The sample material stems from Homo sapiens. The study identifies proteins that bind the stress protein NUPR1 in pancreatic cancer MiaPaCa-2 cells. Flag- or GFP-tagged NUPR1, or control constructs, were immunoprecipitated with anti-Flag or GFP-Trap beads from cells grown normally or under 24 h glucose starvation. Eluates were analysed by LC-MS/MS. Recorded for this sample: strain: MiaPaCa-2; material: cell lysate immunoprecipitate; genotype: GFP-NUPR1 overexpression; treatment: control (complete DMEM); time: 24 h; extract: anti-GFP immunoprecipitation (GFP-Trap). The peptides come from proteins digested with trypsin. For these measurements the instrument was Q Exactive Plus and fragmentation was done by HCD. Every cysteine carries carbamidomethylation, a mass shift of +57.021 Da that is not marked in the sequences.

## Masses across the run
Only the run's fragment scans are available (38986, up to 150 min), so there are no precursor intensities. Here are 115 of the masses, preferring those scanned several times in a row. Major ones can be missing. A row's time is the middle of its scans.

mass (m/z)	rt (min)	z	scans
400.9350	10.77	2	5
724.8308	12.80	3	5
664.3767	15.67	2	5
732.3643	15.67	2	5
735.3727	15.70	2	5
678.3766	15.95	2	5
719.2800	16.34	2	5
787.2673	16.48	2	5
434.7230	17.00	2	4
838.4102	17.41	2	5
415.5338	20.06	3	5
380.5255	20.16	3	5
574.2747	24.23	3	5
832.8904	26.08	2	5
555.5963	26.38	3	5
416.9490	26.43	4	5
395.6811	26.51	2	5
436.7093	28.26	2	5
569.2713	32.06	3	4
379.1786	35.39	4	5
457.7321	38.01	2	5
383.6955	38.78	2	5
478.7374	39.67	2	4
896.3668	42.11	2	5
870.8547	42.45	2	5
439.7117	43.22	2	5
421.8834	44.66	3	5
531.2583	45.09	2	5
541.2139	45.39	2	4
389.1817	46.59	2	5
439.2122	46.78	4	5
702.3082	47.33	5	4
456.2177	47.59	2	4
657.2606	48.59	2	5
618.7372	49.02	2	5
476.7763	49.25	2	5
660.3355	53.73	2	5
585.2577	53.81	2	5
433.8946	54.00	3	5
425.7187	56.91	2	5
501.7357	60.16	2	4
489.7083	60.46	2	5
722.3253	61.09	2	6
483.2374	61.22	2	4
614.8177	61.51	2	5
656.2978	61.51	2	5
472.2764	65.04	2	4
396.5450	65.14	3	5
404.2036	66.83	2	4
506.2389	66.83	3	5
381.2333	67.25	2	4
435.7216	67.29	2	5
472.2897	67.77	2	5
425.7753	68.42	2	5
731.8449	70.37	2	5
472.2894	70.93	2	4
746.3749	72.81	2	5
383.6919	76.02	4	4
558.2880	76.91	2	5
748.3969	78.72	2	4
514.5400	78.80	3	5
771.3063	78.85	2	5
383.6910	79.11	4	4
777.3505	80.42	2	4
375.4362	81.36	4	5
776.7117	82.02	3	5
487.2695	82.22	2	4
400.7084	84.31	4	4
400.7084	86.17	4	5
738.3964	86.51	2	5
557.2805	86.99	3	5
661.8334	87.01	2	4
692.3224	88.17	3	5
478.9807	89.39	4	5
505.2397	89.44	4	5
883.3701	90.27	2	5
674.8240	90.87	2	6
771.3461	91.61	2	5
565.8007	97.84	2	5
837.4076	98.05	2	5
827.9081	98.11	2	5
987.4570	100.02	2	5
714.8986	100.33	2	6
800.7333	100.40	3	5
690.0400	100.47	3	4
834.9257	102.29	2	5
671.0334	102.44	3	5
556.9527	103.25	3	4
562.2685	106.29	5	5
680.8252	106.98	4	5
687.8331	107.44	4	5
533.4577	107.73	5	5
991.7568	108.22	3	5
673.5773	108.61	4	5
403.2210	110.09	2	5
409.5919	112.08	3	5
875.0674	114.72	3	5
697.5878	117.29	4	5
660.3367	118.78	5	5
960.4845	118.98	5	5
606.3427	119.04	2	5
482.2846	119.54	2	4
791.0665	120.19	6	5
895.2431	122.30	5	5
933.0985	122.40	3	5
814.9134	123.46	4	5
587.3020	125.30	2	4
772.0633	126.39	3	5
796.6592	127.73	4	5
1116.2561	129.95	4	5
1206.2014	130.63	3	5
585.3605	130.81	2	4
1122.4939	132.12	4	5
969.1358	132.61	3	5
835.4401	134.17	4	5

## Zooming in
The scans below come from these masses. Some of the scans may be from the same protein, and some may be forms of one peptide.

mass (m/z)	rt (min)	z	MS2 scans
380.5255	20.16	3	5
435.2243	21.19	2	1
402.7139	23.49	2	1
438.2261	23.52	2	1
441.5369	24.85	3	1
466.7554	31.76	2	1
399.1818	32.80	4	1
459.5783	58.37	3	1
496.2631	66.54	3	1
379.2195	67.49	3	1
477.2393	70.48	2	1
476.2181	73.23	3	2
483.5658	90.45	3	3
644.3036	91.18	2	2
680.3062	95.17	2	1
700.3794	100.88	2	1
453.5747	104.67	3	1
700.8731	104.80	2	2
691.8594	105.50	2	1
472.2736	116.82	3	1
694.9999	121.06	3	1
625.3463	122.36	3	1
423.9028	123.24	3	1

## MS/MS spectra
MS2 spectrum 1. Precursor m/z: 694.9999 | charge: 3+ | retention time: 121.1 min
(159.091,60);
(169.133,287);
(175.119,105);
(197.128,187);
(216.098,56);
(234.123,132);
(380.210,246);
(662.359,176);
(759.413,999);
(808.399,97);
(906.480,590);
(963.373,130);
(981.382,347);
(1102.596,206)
Best match: FSHCSFSQPVFPYLNPR
Probability correct: 90%
Peak identities: [(175.119, "y1 +R"), (662.359, "y5"), (759.413, "y6 +P"), (380.210, "y6^2"), (906.480, "y7 +F"), (1102.596, "y9 +PV"), (981.382, "b8"), (963.373, "b8-H2O"), (169.133, "internal PV-CO"), (197.128, "internal PV"), (216.098, "internal SQ")]

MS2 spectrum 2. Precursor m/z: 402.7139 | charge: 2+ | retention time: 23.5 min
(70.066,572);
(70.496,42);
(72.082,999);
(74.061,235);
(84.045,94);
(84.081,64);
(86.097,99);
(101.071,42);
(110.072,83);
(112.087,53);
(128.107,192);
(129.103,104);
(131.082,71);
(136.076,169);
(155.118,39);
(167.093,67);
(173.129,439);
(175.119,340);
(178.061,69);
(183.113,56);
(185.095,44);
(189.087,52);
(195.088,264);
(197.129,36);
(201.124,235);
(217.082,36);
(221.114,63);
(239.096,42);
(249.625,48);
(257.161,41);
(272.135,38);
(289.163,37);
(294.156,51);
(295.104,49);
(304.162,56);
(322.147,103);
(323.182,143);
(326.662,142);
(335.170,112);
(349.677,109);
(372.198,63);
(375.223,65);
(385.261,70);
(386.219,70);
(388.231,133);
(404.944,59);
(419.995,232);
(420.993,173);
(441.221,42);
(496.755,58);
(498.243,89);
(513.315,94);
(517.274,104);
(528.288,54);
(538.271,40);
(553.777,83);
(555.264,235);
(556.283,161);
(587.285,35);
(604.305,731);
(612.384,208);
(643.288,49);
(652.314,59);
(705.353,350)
Best match: VTSEVNR
Probability correct: 99%
Peak identities: [(175.119, "y1 +R"), (289.163, "y2 +N"), (388.231, "y3 +V"), (517.274, "y4 +E"), (604.305, "y5 +S"), (705.353, "y6 +T"), (201.124, "b2 +VT"), (272.135, "y2-NH3"), (587.285, "y5-NH3"), (183.113, "b2-H2O"), (173.129, "a2"), (72.082, "Imm-V"), (74.061, "Imm-T"), (84.045, "Imm-E-H2O"), (112.087, "Imm-R-NH3")]

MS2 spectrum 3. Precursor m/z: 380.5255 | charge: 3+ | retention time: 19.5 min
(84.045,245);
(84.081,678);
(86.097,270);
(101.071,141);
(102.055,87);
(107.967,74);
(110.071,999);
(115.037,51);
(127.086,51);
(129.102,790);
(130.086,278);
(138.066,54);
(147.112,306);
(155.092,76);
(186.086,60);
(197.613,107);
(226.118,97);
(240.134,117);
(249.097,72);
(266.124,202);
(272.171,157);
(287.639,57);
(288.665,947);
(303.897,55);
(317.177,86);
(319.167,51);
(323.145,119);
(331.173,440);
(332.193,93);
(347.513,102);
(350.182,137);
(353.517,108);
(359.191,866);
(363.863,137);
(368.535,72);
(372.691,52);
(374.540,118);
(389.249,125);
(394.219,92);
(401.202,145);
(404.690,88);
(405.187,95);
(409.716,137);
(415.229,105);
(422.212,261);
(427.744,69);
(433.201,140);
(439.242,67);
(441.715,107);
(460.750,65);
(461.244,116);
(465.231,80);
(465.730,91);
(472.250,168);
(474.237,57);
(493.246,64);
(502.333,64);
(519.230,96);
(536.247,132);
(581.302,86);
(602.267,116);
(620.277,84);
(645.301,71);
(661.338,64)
Best match: (pyro)-QRAGGEPWGAK
Probability correct: 60%
Could also be: another sequence or form (prob. 40%)
Peak identities: [(147.112, "y1 +K"), (461.244, "y4 +WGA"), (372.691, "y7^2 +GEP"), (401.202, "y8^2 +G"), (433.201, "b8^2"), (129.102, "y1-H2O"), (130.086, "y1-NH3"), (84.045, "a1"), (84.081, "Imm-K-NH3"), (101.071, "Imm-Q"), (102.055, "Imm-E")]

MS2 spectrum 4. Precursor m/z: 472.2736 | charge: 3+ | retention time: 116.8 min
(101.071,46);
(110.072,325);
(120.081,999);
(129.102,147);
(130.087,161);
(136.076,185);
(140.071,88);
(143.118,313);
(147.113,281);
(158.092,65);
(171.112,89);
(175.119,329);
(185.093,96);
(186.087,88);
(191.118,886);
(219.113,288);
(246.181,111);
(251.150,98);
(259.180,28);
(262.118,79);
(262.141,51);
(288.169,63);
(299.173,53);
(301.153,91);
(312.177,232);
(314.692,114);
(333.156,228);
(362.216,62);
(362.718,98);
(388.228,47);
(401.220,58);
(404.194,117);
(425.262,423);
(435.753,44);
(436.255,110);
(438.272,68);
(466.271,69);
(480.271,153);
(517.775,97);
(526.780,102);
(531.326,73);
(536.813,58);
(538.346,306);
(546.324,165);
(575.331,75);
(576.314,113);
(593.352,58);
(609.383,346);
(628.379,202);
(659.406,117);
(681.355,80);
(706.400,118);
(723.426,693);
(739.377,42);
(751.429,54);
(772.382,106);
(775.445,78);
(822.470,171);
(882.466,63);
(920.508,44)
Best match: QTLLHYISNVVK
Probability correct: 99%
Peak identities: [(147.113, "y1 +K"), (246.181, "y2 +V"), (546.324, "y5 +SNV"), (659.406, "y6 +I"), (822.470, "y7 +Y"), (480.271, "y8^2 +H"), (536.813, "y9^2 +L"), (129.102, "y1-H2O"), (130.087, "y1-NH3"), (438.272, "b4-H2O"), (575.331, "b5-H2O"), (576.314, "b5-NH3"), (288.169, "b5-H2O^2"), (739.377, "b6-NH3"), (526.780, "b9-H2O^2"), (101.071, "a1"), (466.271, "precursor-H2O^3"), (301.153, "internal SNV"), (110.072, "Imm-H"), (136.076, "Imm-Y")]

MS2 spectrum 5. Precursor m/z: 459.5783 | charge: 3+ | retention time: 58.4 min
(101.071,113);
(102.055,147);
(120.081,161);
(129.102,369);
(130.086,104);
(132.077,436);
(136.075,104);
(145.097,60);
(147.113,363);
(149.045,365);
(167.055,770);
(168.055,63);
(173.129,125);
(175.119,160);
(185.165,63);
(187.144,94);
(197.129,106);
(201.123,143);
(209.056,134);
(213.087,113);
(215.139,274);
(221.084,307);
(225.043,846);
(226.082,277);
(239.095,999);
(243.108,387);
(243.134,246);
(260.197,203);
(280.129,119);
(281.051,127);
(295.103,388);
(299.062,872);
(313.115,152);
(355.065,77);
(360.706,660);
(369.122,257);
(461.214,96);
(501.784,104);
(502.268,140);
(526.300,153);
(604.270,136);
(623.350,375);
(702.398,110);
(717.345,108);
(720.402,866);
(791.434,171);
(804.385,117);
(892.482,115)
Best match: NQLETAPPHELK
Probability correct: 99%
Peak identities: [(147.113, "y1 +K"), (260.197, "y2 +L"), (526.300, "y4 +HE"), (623.350, "y5 +P"), (720.402, "y6 +P"), (360.706, "y6^2"), (791.434, "y7 +A"), (892.482, "y8 +T"), (243.108, "b2 +NQ"), (129.102, "y1-H2O"), (130.086, "y1-NH3"), (702.398, "y6-H2O"), (502.268, "y9-H2O^2"), (226.082, "b2-NH3"), (461.214, "internal PPHE"), (101.071, "Imm-Q"), (102.055, "Imm-E")]

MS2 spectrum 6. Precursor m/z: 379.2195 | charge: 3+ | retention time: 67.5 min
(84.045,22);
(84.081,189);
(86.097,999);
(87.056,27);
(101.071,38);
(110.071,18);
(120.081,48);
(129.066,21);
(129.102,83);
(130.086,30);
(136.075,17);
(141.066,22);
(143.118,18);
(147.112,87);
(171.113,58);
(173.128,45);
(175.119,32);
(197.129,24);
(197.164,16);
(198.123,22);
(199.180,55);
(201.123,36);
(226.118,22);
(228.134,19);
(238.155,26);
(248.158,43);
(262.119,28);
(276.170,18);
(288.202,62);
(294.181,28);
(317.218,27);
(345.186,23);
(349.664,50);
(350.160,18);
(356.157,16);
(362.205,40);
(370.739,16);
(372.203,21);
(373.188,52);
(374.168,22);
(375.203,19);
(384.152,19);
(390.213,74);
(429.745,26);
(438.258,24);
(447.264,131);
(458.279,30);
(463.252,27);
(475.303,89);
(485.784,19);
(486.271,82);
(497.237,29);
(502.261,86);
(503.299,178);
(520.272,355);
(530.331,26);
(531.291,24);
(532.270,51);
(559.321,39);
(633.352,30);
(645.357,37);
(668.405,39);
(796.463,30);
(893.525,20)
Best match: KFNILGTNTK
Probability correct: 99%
Peak identities: [(147.112, "y1 +K"), (248.158, "y2 +T"), (362.205, "y3 +N"), (463.252, "y4 +T"), (520.272, "y5 +G"), (633.352, "y6 +L"), (276.170, "b2 +KF"), (390.213, "b3 +N"), (503.299, "b4 +I"), (129.102, "y1-H2O"), (130.086, "y1-NH3"), (502.261, "y5-H2O"), (372.203, "b3-H2O"), (373.188, "b3-NH3"), (486.271, "b4-NH3"), (475.303, "a4"), (228.134, "internal NI"), (262.119, "internal FN"), (374.168, "internal GTNT"), (375.203, "internal FNI"), (84.081, "Imm-K-NH3"), (86.097, "Imm-L/I"), (87.056, "Imm-N"), (120.081, "Imm-F")]
Looks chimeric with: LGAPQTHLGLK/3 at m/z 378.89, with b2 171.113, y3 317.218, y6 668.405, y7 796.463, y8 893.525

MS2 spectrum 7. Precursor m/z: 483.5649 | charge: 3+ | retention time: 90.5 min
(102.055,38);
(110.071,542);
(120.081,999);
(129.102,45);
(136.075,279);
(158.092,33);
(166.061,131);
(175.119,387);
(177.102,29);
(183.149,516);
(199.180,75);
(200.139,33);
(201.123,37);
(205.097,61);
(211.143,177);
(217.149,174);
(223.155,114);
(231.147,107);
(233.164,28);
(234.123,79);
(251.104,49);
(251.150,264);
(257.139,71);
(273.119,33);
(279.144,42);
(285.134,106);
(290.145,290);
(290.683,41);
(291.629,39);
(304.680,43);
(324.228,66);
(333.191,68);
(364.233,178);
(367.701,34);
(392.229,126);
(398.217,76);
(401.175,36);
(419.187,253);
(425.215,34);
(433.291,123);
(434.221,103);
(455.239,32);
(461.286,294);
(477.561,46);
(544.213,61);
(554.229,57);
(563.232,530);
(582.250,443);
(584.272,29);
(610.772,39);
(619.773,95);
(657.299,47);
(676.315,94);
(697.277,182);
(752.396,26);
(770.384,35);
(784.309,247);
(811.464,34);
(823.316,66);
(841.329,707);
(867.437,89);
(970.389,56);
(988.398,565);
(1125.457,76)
Best match: PIIHFGSDYEDR
Probability correct: 99%
Peak identities: [(175.119, "y1 +R"), (290.145, "y2 +D"), (419.187, "y3 +E"), (582.250, "y4 +Y"), (291.629, "y4^2"), (697.277, "y5 +D"), (784.309, "y6 +S"), (841.329, "y7 +G"), (988.398, "y8 +F"), (1125.457, "y9 +H"), (563.232, "y9^2"), (619.773, "y10^2 +I"), (676.315, "y11^2 +I"), (211.143, "b2 +PI"), (324.228, "b3 +I"), (461.286, "b4 +H"), (231.147, "b4^2"), (304.680, "b5^2 +F"), (333.191, "b6^2 +G"), (867.437, "b8 +SD"), (434.221, "b8^2"), (158.092, "y1-NH3"), (273.119, "y2-NH3"), (401.175, "y3-H2O"), (823.316, "y7-H2O"), (970.389, "y8-H2O"), (554.229, "y9-H2O^2"), (610.772, "y10-H2O^2"), (367.701, "b7-H2O^2"), (425.215, "b8-H2O^2"), (183.149, "a2"), (433.291, "a4"), (477.561, "precursor-H2O^3"), (177.102, "internal FG-CO"), (205.097, "internal FG"), (223.155, "internal IH-CO"), (251.150, "internal IH"), (257.139, "internal HF-CO"), (285.134, "internal HF"), (364.233, "internal IIH"), (398.217, "internal IHF"), (455.239, "internal IHFG"), (102.055, "Imm-E"), (110.071, "Imm-H"), (120.081, "Imm-F"), (136.075, "Imm-Y")]

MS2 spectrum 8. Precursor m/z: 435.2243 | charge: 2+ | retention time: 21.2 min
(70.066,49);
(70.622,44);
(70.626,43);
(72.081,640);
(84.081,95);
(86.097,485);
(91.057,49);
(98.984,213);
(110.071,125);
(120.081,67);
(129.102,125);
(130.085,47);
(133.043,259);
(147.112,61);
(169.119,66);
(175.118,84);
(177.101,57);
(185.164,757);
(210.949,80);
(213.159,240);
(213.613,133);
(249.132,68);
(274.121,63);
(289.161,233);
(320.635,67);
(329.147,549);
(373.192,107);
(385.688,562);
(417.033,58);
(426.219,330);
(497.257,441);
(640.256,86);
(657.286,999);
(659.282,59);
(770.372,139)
Best match: VLCAHGGR
Probability correct: 99%
Peak identities: [(175.118, "y1 +R"), (289.161, "y3 +GG"), (426.219, "y4 +H"), (213.613, "y4^2"), (497.257, "y5 +A"), (249.132, "y5^2"), (657.286, "y6 +C"), (329.147, "y6^2"), (770.372, "y7 +L"), (385.688, "y7^2"), (213.159, "b2 +VL"), (373.192, "b3 +C"), (640.256, "y6-NH3"), (320.635, "y6-NH3^2"), (185.164, "a2"), (274.121, "internal LC"), (72.081, "Imm-V"), (86.097, "Imm-L/I"), (110.071, "Imm-H"), (133.043, "Imm-C(cam)")]

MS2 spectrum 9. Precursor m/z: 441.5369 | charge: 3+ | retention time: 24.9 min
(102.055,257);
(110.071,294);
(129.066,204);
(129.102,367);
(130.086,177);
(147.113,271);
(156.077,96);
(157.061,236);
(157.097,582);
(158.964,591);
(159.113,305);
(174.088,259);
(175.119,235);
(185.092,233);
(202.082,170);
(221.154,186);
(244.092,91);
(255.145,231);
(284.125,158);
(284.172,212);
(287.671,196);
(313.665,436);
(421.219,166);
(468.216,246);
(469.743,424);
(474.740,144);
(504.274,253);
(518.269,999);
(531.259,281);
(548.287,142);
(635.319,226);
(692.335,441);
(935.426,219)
Best match: NSSVNEGSTYHK
Probability correct: 99%
Peak identities: [(147.113, "y1 +K"), (284.172, "y2 +H"), (548.287, "y4 +TY"), (635.319, "y5 +S"), (692.335, "y6 +G"), (935.426, "y8 +NE"), (468.216, "y8^2"), (202.082, "b2 +NS"), (129.102, "y1-H2O"), (130.086, "y1-NH3"), (531.259, "y4-NH3"), (174.088, "a2"), (102.055, "Imm-E"), (110.071, "Imm-H")]

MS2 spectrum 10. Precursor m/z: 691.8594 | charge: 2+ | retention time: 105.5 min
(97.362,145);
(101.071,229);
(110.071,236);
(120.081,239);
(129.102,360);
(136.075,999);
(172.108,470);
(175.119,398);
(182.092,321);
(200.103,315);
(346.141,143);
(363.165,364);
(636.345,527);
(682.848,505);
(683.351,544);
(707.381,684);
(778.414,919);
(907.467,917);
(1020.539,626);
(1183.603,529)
Best match: QAYLEAAYAAGVR
Probability correct: 99%
Peak identities: [(175.119, "y1 +R"), (636.345, "y6"), (707.381, "y7 +A"), (778.414, "y8 +A"), (907.467, "y9 +E"), (1020.539, "y10 +L"), (1183.603, "y11 +Y"), (200.103, "b2 +QA"), (363.165, "b3 +Y"), (182.092, "b2-H2O"), (346.141, "b3-NH3"), (101.071, "a1"), (172.108, "a2"), (682.848, "precursor-H2O^2"), (683.351, "precursor-NH3^2"), (136.075, "Imm-Y")]

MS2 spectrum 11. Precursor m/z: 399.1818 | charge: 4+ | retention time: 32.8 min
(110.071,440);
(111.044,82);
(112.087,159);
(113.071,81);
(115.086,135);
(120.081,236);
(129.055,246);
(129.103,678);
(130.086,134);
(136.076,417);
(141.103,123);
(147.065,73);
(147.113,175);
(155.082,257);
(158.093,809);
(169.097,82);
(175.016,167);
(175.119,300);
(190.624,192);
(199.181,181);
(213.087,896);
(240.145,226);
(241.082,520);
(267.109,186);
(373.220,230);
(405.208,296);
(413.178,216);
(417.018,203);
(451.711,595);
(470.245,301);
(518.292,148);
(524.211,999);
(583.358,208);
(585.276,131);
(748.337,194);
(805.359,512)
Best match: HEEQPAPGYDTHGR
Probability correct: 99%
Peak identities: [(175.119, "y1 +R"), (470.245, "y4 +THG"), (585.276, "y5 +D"), (748.337, "y6 +Y"), (805.359, "y7 +G"), (451.711, "y8^2 +P"), (267.109, "b2 +HE"), (524.211, "b4 +EQ"), (158.093, "y1-NH3"), (141.103, "internal PA-CO"), (155.082, "internal PG"), (169.097, "internal PA"), (110.071, "Imm-H"), (112.087, "Imm-R-NH3"), (136.076, "Imm-Y")]

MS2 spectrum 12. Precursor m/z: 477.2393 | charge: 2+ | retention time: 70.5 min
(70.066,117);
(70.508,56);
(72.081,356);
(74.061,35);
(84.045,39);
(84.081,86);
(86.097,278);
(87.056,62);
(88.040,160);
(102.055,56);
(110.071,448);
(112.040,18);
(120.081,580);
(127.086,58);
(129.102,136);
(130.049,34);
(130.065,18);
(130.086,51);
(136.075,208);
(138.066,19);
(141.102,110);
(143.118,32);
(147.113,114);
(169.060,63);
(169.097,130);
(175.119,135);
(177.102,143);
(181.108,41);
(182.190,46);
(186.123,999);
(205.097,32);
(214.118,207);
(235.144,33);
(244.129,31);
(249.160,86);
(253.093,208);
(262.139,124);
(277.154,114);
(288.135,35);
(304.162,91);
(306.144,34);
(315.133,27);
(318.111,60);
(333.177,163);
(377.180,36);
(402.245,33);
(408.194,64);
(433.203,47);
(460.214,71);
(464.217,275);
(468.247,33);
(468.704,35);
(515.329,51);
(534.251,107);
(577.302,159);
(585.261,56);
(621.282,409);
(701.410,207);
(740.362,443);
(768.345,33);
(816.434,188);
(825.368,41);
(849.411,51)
Best match: KGSTFEER
Probability correct: 95%
Peak identities: [(175.119, "y1 +R"), (304.162, "y2 +E"), (433.203, "y3 +E"), (768.345, "y6 +STF"), (825.368, "y7 +G"), (186.123, "b2 +KG"), (169.097, "b2-NH3"), (74.061, "Imm-T"), (84.045, "Imm-E-H2O"), (84.081, "Imm-K-NH3"), (102.055, "Imm-E"), (120.081, "Imm-F")]
Looks chimeric with: HDWIINR/2 at m/z 477.25, with b2 253.093, y3 402.245, y4 515.329, y5 701.410, y6 816.434

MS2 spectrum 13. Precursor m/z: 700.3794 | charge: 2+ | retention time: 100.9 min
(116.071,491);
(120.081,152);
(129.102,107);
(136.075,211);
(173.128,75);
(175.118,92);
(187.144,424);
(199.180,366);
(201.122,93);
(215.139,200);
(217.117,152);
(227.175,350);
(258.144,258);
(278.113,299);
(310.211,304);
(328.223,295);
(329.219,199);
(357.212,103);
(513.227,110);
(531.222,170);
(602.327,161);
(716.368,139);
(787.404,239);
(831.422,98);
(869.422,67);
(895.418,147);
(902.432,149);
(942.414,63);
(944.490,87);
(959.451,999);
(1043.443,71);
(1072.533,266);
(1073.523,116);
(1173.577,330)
Best match: LLTIGDANGEIQR
Probability correct: 99%
Peak identities: [(175.118, "y1 +R"), (602.327, "y5"), (716.368, "y6 +N"), (787.404, "y7 +A"), (902.432, "y8 +D"), (959.451, "y9 +G"), (1072.533, "y10 +I"), (1173.577, "y11 +T"), (227.175, "b2 +LL"), (328.223, "b3 +T"), (942.414, "y9-NH3"), (310.211, "b3-H2O"), (199.180, "a2"), (187.144, "internal LT-CO"), (215.139, "internal LT")]

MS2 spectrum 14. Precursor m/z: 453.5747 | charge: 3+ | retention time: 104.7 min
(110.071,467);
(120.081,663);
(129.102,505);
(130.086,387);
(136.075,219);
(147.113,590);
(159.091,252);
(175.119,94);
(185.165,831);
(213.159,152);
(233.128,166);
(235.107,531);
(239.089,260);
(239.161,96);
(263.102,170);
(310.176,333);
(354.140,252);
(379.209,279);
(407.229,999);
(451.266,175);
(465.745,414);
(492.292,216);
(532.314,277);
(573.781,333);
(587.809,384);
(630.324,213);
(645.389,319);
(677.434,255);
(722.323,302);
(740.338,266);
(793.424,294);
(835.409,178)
Best match: VLTDHWSIPYK
Probability correct: 99%
Peak identities: [(147.113, "y1 +K"), (310.176, "y2 +Y"), (407.229, "y3 +P"), (793.424, "y6 +WSI"), (465.745, "y7^2 +H"), (573.781, "y9^2 +TD"), (630.324, "y10^2 +L"), (213.159, "b2 +VL"), (129.102, "y1-H2O"), (130.086, "y1-NH3"), (185.165, "a2"), (354.140, "internal TDH"), (110.071, "Imm-H"), (136.075, "Imm-Y"), (159.091, "Imm-W")]

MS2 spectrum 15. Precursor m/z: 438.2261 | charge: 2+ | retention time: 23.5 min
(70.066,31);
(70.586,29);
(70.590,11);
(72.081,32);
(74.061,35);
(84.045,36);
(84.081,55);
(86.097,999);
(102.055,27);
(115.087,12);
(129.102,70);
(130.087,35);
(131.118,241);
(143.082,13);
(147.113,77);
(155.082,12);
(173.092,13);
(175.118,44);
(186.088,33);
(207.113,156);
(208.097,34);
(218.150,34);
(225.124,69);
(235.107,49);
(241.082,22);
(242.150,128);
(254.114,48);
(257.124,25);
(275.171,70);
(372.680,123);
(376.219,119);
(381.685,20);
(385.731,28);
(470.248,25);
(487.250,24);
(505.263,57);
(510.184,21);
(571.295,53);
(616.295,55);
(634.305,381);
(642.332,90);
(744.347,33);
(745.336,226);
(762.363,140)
Best match: LQEETGAK
Probability correct: 99%
Peak identities: [(147.113, "y1 +K"), (218.150, "y2 +A"), (275.171, "y3 +G"), (376.219, "y4 +T"), (505.263, "y5 +E"), (634.305, "y6 +E"), (762.363, "y7 +Q"), (381.685, "y7^2"), (242.150, "b2 +LQ"), (129.102, "y1-H2O"), (130.087, "y1-NH3"), (487.250, "y5-H2O"), (616.295, "y6-H2O"), (744.347, "y7-H2O"), (745.336, "y7-NH3"), (372.680, "y7-H2O^2"), (225.124, "b2-NH3"), (74.061, "Imm-T"), (84.045, "Imm-E-H2O"), (84.081, "Imm-K-NH3"), (86.097, "Imm-L/I"), (102.055, "Imm-E")]

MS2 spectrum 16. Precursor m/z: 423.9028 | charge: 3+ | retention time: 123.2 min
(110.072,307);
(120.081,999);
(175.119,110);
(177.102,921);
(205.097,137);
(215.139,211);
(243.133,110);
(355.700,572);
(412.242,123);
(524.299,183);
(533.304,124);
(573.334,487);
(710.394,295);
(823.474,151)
Best match: GFEIIHGLLDR
Probability correct: 99%
Peak identities: [(175.119, "y1 +R"), (573.334, "y5"), (710.394, "y6 +H"), (355.700, "y6^2"), (823.474, "y7 +I"), (412.242, "y7^2"), (533.304, "y9^2 +EI"), (205.097, "b2 +GF"), (524.299, "y9-H2O^2"), (177.102, "a2"), (215.139, "internal EI-CO"), (243.133, "internal EI"), (110.072, "Imm-H"), (120.081, "Imm-F")]

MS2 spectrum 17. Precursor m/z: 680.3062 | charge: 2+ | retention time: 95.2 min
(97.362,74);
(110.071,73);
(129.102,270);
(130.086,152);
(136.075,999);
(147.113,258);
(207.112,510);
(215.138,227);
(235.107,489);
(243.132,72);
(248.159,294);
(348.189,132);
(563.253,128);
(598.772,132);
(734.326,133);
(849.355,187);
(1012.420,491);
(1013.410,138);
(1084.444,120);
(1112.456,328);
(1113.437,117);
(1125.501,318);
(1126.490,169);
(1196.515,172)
Best match: YALYDATYETK + a sodium ion in place of a proton (+21.982 Da) (site open)
Probability correct: 90%
Peak identities: [(147.113, "y1 +K"), (248.159, "y2 +T"), (734.326, "y6"), (849.355, "y7 +D"), (1012.420, "y8 +Y"), (1125.501, "y9 +L"), (563.253, "y9^2"), (598.772, "y10^2 +A"), (235.107, "b2 +YA"), (348.189, "b3 +L"), (1112.456, "b9"), (129.102, "y1-H2O"), (130.086, "y1-NH3"), (207.112, "a2"), (136.075, "Imm-Y")]

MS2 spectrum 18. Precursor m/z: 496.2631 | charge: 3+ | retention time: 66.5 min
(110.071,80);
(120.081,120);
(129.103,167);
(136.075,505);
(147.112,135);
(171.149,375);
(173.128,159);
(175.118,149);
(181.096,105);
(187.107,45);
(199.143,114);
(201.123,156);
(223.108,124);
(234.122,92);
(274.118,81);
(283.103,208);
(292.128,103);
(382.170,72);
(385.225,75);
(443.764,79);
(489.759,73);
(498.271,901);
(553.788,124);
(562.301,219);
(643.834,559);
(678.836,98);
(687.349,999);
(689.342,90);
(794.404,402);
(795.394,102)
Best match: ISYQPENIRPNR
Probability correct: 99%
Peak identities: [(175.118, "y1 +R"), (385.225, "y6^2"), (498.271, "y8^2 +PE"), (562.301, "y9^2 +Q"), (643.834, "y10^2 +Y"), (687.349, "y11^2 +S"), (201.123, "b2 +IS"), (489.759, "y8-NH3^2"), (553.788, "y9-NH3^2"), (678.836, "y11-NH3^2"), (173.128, "a2"), (292.128, "internal YQ"), (136.075, "Imm-Y")]

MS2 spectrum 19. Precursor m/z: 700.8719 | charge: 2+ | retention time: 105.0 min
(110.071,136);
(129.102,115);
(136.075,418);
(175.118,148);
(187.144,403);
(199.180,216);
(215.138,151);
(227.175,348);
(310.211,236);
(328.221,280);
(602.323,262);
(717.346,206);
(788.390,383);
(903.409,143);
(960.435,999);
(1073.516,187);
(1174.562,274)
Compared with scan 13, the neutral mass is about 0.98 Da heavier. Recurring here: scan 13's b2, b3, y1 and y5. Shifted by that mass: that scan's y6 to 717.346, y7 to 788.390, y8 to 903.409, y9 to 960.435, y10 to 1073.516.
Best match: LLTIGDAN(deam)GEIQR
Probability correct: 99%
Peak identities: [(175.118, "y1 +R"), (602.323, "y5"), (717.346, "y6 +N(deam)"), (788.390, "y7 +A"), (903.409, "y8 +D"), (960.435, "y9 +G"), (1073.516, "y10 +I"), (1174.562, "y11 +T"), (227.175, "b2 +LL"), (328.221, "b3 +T"), (310.211, "b3-H2O"), (199.180, "a2"), (187.144, "internal LT-CO"), (215.138, "internal LT")]

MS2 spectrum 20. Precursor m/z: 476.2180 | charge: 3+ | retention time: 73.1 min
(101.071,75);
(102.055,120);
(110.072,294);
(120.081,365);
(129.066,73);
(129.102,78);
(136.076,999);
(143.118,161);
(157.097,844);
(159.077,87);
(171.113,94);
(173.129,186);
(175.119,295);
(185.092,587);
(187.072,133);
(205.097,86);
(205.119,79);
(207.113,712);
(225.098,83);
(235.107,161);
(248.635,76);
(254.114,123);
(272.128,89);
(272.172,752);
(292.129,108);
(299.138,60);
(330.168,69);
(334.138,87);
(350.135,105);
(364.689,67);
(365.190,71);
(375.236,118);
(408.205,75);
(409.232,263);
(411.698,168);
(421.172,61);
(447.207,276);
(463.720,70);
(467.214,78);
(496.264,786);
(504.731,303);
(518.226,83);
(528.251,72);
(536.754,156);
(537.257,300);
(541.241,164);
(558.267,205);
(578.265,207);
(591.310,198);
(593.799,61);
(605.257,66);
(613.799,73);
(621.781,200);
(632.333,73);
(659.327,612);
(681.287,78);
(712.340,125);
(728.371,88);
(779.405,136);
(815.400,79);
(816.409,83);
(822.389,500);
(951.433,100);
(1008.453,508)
Best match: none found

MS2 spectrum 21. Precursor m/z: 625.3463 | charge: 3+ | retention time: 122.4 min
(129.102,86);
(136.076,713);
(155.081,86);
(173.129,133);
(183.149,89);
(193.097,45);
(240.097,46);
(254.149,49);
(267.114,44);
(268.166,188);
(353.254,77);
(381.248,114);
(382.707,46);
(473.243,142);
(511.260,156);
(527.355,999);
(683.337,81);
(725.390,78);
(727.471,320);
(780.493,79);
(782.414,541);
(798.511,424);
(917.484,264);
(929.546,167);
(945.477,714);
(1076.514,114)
Best match: ARPGEITGYMATVPGLLK
Probability correct: 90%
Peak identities: [(527.355, "y5"), (727.471, "y7 +TV"), (798.511, "y8 +A"), (929.546, "y9 +M"), (511.260, "b5"), (725.390, "b7 +IT"), (782.414, "b8 +G"), (945.477, "b9 +Y"), (473.243, "b9^2"), (1076.514, "b10 +M"), (129.102, "y1-H2O"), (780.493, "y8-H2O"), (382.707, "b8-H2O^2"), (917.484, "a9"), (155.081, "internal PG"), (254.149, "internal VPG"), (268.166, "internal PGL"), (381.248, "internal PGLL"), (136.076, "Imm-Y")]

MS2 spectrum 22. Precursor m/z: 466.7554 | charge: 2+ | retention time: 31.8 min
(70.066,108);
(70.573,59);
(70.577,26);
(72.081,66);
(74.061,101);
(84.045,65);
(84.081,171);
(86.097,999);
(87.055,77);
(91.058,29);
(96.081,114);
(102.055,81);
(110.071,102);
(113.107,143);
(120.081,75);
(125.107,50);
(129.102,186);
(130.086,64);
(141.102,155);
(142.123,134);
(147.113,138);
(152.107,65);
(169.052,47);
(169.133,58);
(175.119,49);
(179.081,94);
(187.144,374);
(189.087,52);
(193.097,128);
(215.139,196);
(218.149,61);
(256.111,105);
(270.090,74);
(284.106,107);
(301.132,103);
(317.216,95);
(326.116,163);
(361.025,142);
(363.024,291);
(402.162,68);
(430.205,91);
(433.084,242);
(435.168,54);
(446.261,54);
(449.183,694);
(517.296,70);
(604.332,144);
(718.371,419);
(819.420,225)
Best match: LTNSAEVAK
Probability correct: 99%
Peak identities: [(147.113, "y1 +K"), (218.149, "y2 +A"), (317.216, "y3 +V"), (446.261, "y4 +E"), (517.296, "y5 +A"), (604.332, "y6 +S"), (718.371, "y7 +N"), (819.420, "y8 +T"), (215.139, "b2 +LT"), (129.102, "y1-H2O"), (130.086, "y1-NH3"), (187.144, "a2"), (402.162, "internal NSAE"), (72.081, "Imm-V"), (74.061, "Imm-T"), (84.045, "Imm-E-H2O"), (84.081, "Imm-K-NH3"), (86.097, "Imm-L/I"), (87.055, "Imm-N"), (102.055, "Imm-E")]

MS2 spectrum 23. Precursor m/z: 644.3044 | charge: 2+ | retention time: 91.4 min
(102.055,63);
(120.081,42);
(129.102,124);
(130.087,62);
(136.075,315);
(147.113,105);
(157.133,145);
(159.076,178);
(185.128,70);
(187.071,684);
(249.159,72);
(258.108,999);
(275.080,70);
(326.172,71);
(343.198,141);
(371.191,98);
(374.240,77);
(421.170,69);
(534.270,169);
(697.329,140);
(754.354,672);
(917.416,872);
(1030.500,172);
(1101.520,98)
Best match: GEALYGYCNLK
Probability correct: 99%
Peak identities: [(147.113, "y1 +K"), (374.240, "y3 +NL"), (534.270, "y4 +C"), (697.329, "y5 +Y"), (917.416, "y7 +YG"), (1030.500, "y8 +L"), (187.071, "b2 +GE"), (258.108, "b3 +A"), (371.191, "b4 +L"), (129.102, "y1-H2O"), (130.087, "y1-NH3"), (159.076, "a2"), (343.198, "a4"), (157.133, "internal AL-CO"), (185.128, "internal AL"), (275.080, "internal CN"), (102.055, "Imm-E"), (136.075, "Imm-Y")]

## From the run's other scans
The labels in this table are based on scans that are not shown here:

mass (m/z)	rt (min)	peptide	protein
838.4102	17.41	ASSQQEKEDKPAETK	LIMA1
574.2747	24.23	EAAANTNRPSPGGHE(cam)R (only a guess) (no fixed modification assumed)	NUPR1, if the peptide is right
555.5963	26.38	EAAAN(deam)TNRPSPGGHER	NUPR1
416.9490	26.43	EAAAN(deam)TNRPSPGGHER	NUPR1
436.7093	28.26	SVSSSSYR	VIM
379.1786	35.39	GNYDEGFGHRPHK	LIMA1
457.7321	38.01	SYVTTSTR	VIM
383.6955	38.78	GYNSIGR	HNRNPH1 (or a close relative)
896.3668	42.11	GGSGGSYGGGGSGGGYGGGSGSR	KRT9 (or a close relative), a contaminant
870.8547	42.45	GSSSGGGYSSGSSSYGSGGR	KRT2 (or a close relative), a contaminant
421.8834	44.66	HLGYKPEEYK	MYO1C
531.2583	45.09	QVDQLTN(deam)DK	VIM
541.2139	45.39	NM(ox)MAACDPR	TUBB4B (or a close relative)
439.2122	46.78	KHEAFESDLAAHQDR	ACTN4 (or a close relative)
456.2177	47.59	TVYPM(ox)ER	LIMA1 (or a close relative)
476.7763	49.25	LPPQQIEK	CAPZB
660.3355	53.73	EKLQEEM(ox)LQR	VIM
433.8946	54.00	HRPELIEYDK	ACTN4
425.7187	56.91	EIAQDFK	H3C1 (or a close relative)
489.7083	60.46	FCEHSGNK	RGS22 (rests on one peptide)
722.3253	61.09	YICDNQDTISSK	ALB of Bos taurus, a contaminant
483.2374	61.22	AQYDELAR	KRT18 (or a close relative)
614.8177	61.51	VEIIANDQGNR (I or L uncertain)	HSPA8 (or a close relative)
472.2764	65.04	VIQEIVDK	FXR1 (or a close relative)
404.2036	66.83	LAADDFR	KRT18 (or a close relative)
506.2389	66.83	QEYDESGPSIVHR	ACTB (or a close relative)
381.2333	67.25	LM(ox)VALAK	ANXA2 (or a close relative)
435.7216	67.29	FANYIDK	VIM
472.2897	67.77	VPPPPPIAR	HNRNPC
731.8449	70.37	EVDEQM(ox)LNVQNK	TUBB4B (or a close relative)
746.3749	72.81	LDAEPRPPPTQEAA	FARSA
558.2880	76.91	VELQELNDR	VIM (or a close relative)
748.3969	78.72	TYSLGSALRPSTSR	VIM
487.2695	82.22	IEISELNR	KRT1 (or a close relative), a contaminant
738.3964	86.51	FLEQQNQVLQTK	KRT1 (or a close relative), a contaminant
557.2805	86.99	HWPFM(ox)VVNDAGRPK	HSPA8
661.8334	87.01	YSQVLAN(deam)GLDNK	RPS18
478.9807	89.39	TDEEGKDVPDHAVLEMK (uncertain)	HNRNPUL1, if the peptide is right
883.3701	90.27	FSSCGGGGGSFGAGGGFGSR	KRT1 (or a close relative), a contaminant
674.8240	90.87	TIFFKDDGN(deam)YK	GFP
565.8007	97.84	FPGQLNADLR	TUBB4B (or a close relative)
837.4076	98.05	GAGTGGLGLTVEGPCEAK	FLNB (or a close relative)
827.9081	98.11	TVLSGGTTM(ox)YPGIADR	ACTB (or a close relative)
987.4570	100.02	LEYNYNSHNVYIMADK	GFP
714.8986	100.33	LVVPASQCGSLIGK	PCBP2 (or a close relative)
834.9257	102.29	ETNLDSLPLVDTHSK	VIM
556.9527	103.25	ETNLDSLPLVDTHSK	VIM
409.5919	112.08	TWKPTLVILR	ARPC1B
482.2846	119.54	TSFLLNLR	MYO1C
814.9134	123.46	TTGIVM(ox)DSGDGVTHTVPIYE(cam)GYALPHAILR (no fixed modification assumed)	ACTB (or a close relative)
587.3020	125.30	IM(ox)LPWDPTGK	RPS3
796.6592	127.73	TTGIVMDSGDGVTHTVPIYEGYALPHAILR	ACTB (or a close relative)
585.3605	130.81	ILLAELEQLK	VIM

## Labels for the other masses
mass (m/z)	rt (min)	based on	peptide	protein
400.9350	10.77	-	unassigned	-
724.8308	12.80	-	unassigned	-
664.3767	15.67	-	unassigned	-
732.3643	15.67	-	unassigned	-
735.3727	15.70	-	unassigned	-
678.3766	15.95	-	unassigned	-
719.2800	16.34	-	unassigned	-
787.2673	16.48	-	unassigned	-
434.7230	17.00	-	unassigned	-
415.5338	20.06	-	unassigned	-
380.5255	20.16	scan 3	(pyro)-QRAGGEPWGAK (uncertain)	CCAR2, if the peptide is right
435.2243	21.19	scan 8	VLCAHGGR	ZC3HAV1L
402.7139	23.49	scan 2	VTSEVNR	FLOT2
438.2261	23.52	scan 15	LQEETGAK	KHDRBS1 (or a close relative)
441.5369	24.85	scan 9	NSSVNEGSTYHK	PPP1R12A
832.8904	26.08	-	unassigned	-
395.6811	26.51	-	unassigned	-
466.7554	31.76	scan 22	LTNSAEVAK	HSPA14
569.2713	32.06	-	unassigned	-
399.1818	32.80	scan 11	HEEQPAPGYDTHGR	TJP1
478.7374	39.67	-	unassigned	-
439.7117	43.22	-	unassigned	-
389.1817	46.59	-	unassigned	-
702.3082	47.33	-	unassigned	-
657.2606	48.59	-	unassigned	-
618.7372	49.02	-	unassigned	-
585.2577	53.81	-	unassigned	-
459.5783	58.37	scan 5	NQLETAPPHELK	USP24
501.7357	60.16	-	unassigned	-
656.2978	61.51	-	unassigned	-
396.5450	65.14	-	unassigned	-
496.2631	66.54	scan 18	ISYQPENIRPNR	TRIM5
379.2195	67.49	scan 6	KFNILGTNTK	STAT3
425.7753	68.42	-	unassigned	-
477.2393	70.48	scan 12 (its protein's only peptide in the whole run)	KGSTFEER	IGF1 (rests on one peptide)
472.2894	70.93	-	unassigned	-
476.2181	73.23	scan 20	unassigned	-
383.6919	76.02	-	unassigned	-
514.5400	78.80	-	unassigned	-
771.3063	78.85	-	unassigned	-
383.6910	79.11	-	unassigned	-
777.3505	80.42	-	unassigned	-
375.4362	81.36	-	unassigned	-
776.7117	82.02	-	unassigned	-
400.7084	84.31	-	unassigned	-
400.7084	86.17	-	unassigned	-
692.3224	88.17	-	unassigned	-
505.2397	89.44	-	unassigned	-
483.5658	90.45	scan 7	PIIHFGSDYEDR	PRNP
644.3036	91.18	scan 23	GEALYGYCNLK	ZC3HAV1L
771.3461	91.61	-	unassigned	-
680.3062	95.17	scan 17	YALYDATYETK plus a sodium ion in place of a proton (+21.982 Da), site not determined	CFL1 (or a close relative)
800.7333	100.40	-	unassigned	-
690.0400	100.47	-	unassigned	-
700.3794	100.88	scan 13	LLTIGDANGEIQR	CARM1
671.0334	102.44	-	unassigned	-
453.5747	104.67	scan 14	VLTDHWSIPYK	USP24
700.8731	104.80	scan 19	LLTIGDAN(deam)GEIQR	CARM1
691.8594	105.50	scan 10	QAYLEAAYAAGVR	UPP1
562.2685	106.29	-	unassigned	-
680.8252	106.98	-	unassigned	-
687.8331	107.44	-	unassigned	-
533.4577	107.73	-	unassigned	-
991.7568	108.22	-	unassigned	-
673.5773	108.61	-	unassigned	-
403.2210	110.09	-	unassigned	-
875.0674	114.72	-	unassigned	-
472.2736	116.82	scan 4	QTLLHYISNVVK	FMNL2
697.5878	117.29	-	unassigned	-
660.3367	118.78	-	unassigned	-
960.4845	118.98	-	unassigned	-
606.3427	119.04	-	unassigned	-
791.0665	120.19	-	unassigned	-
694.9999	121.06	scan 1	FSHCSFSQPVFPYLNPR	TRIM5
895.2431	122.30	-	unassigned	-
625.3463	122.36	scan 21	ARPGEITGYMATVPGLLK	MYADM
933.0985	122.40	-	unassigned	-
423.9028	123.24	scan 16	GFEIIHGLLDR	FARSB
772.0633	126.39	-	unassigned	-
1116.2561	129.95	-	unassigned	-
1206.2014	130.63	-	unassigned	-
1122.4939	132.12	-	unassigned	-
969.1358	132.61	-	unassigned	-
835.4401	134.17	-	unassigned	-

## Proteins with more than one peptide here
- Scans 1 and 18: 2 peptides of Tripartite motif-containing protein 5 (TRIM5, Q9C035). These scans cover residues 60-71 and 464-480 of its 493 residues.
- Scans 5 and 14: 2 peptides of Ubiquitin carboxyl-terminal hydrolase 24 (USP24, Q9UPU5). These scans cover residues 135-145 and 2439-2450 of its 2620 residues.
- Scans 8 and 23: 2 peptides of Zinc finger CCCH-type antiviral protein 1-like (ZC3HAV1L, Q96H79). These scans cover residues 13-20 and 175-185 of its 300 residues.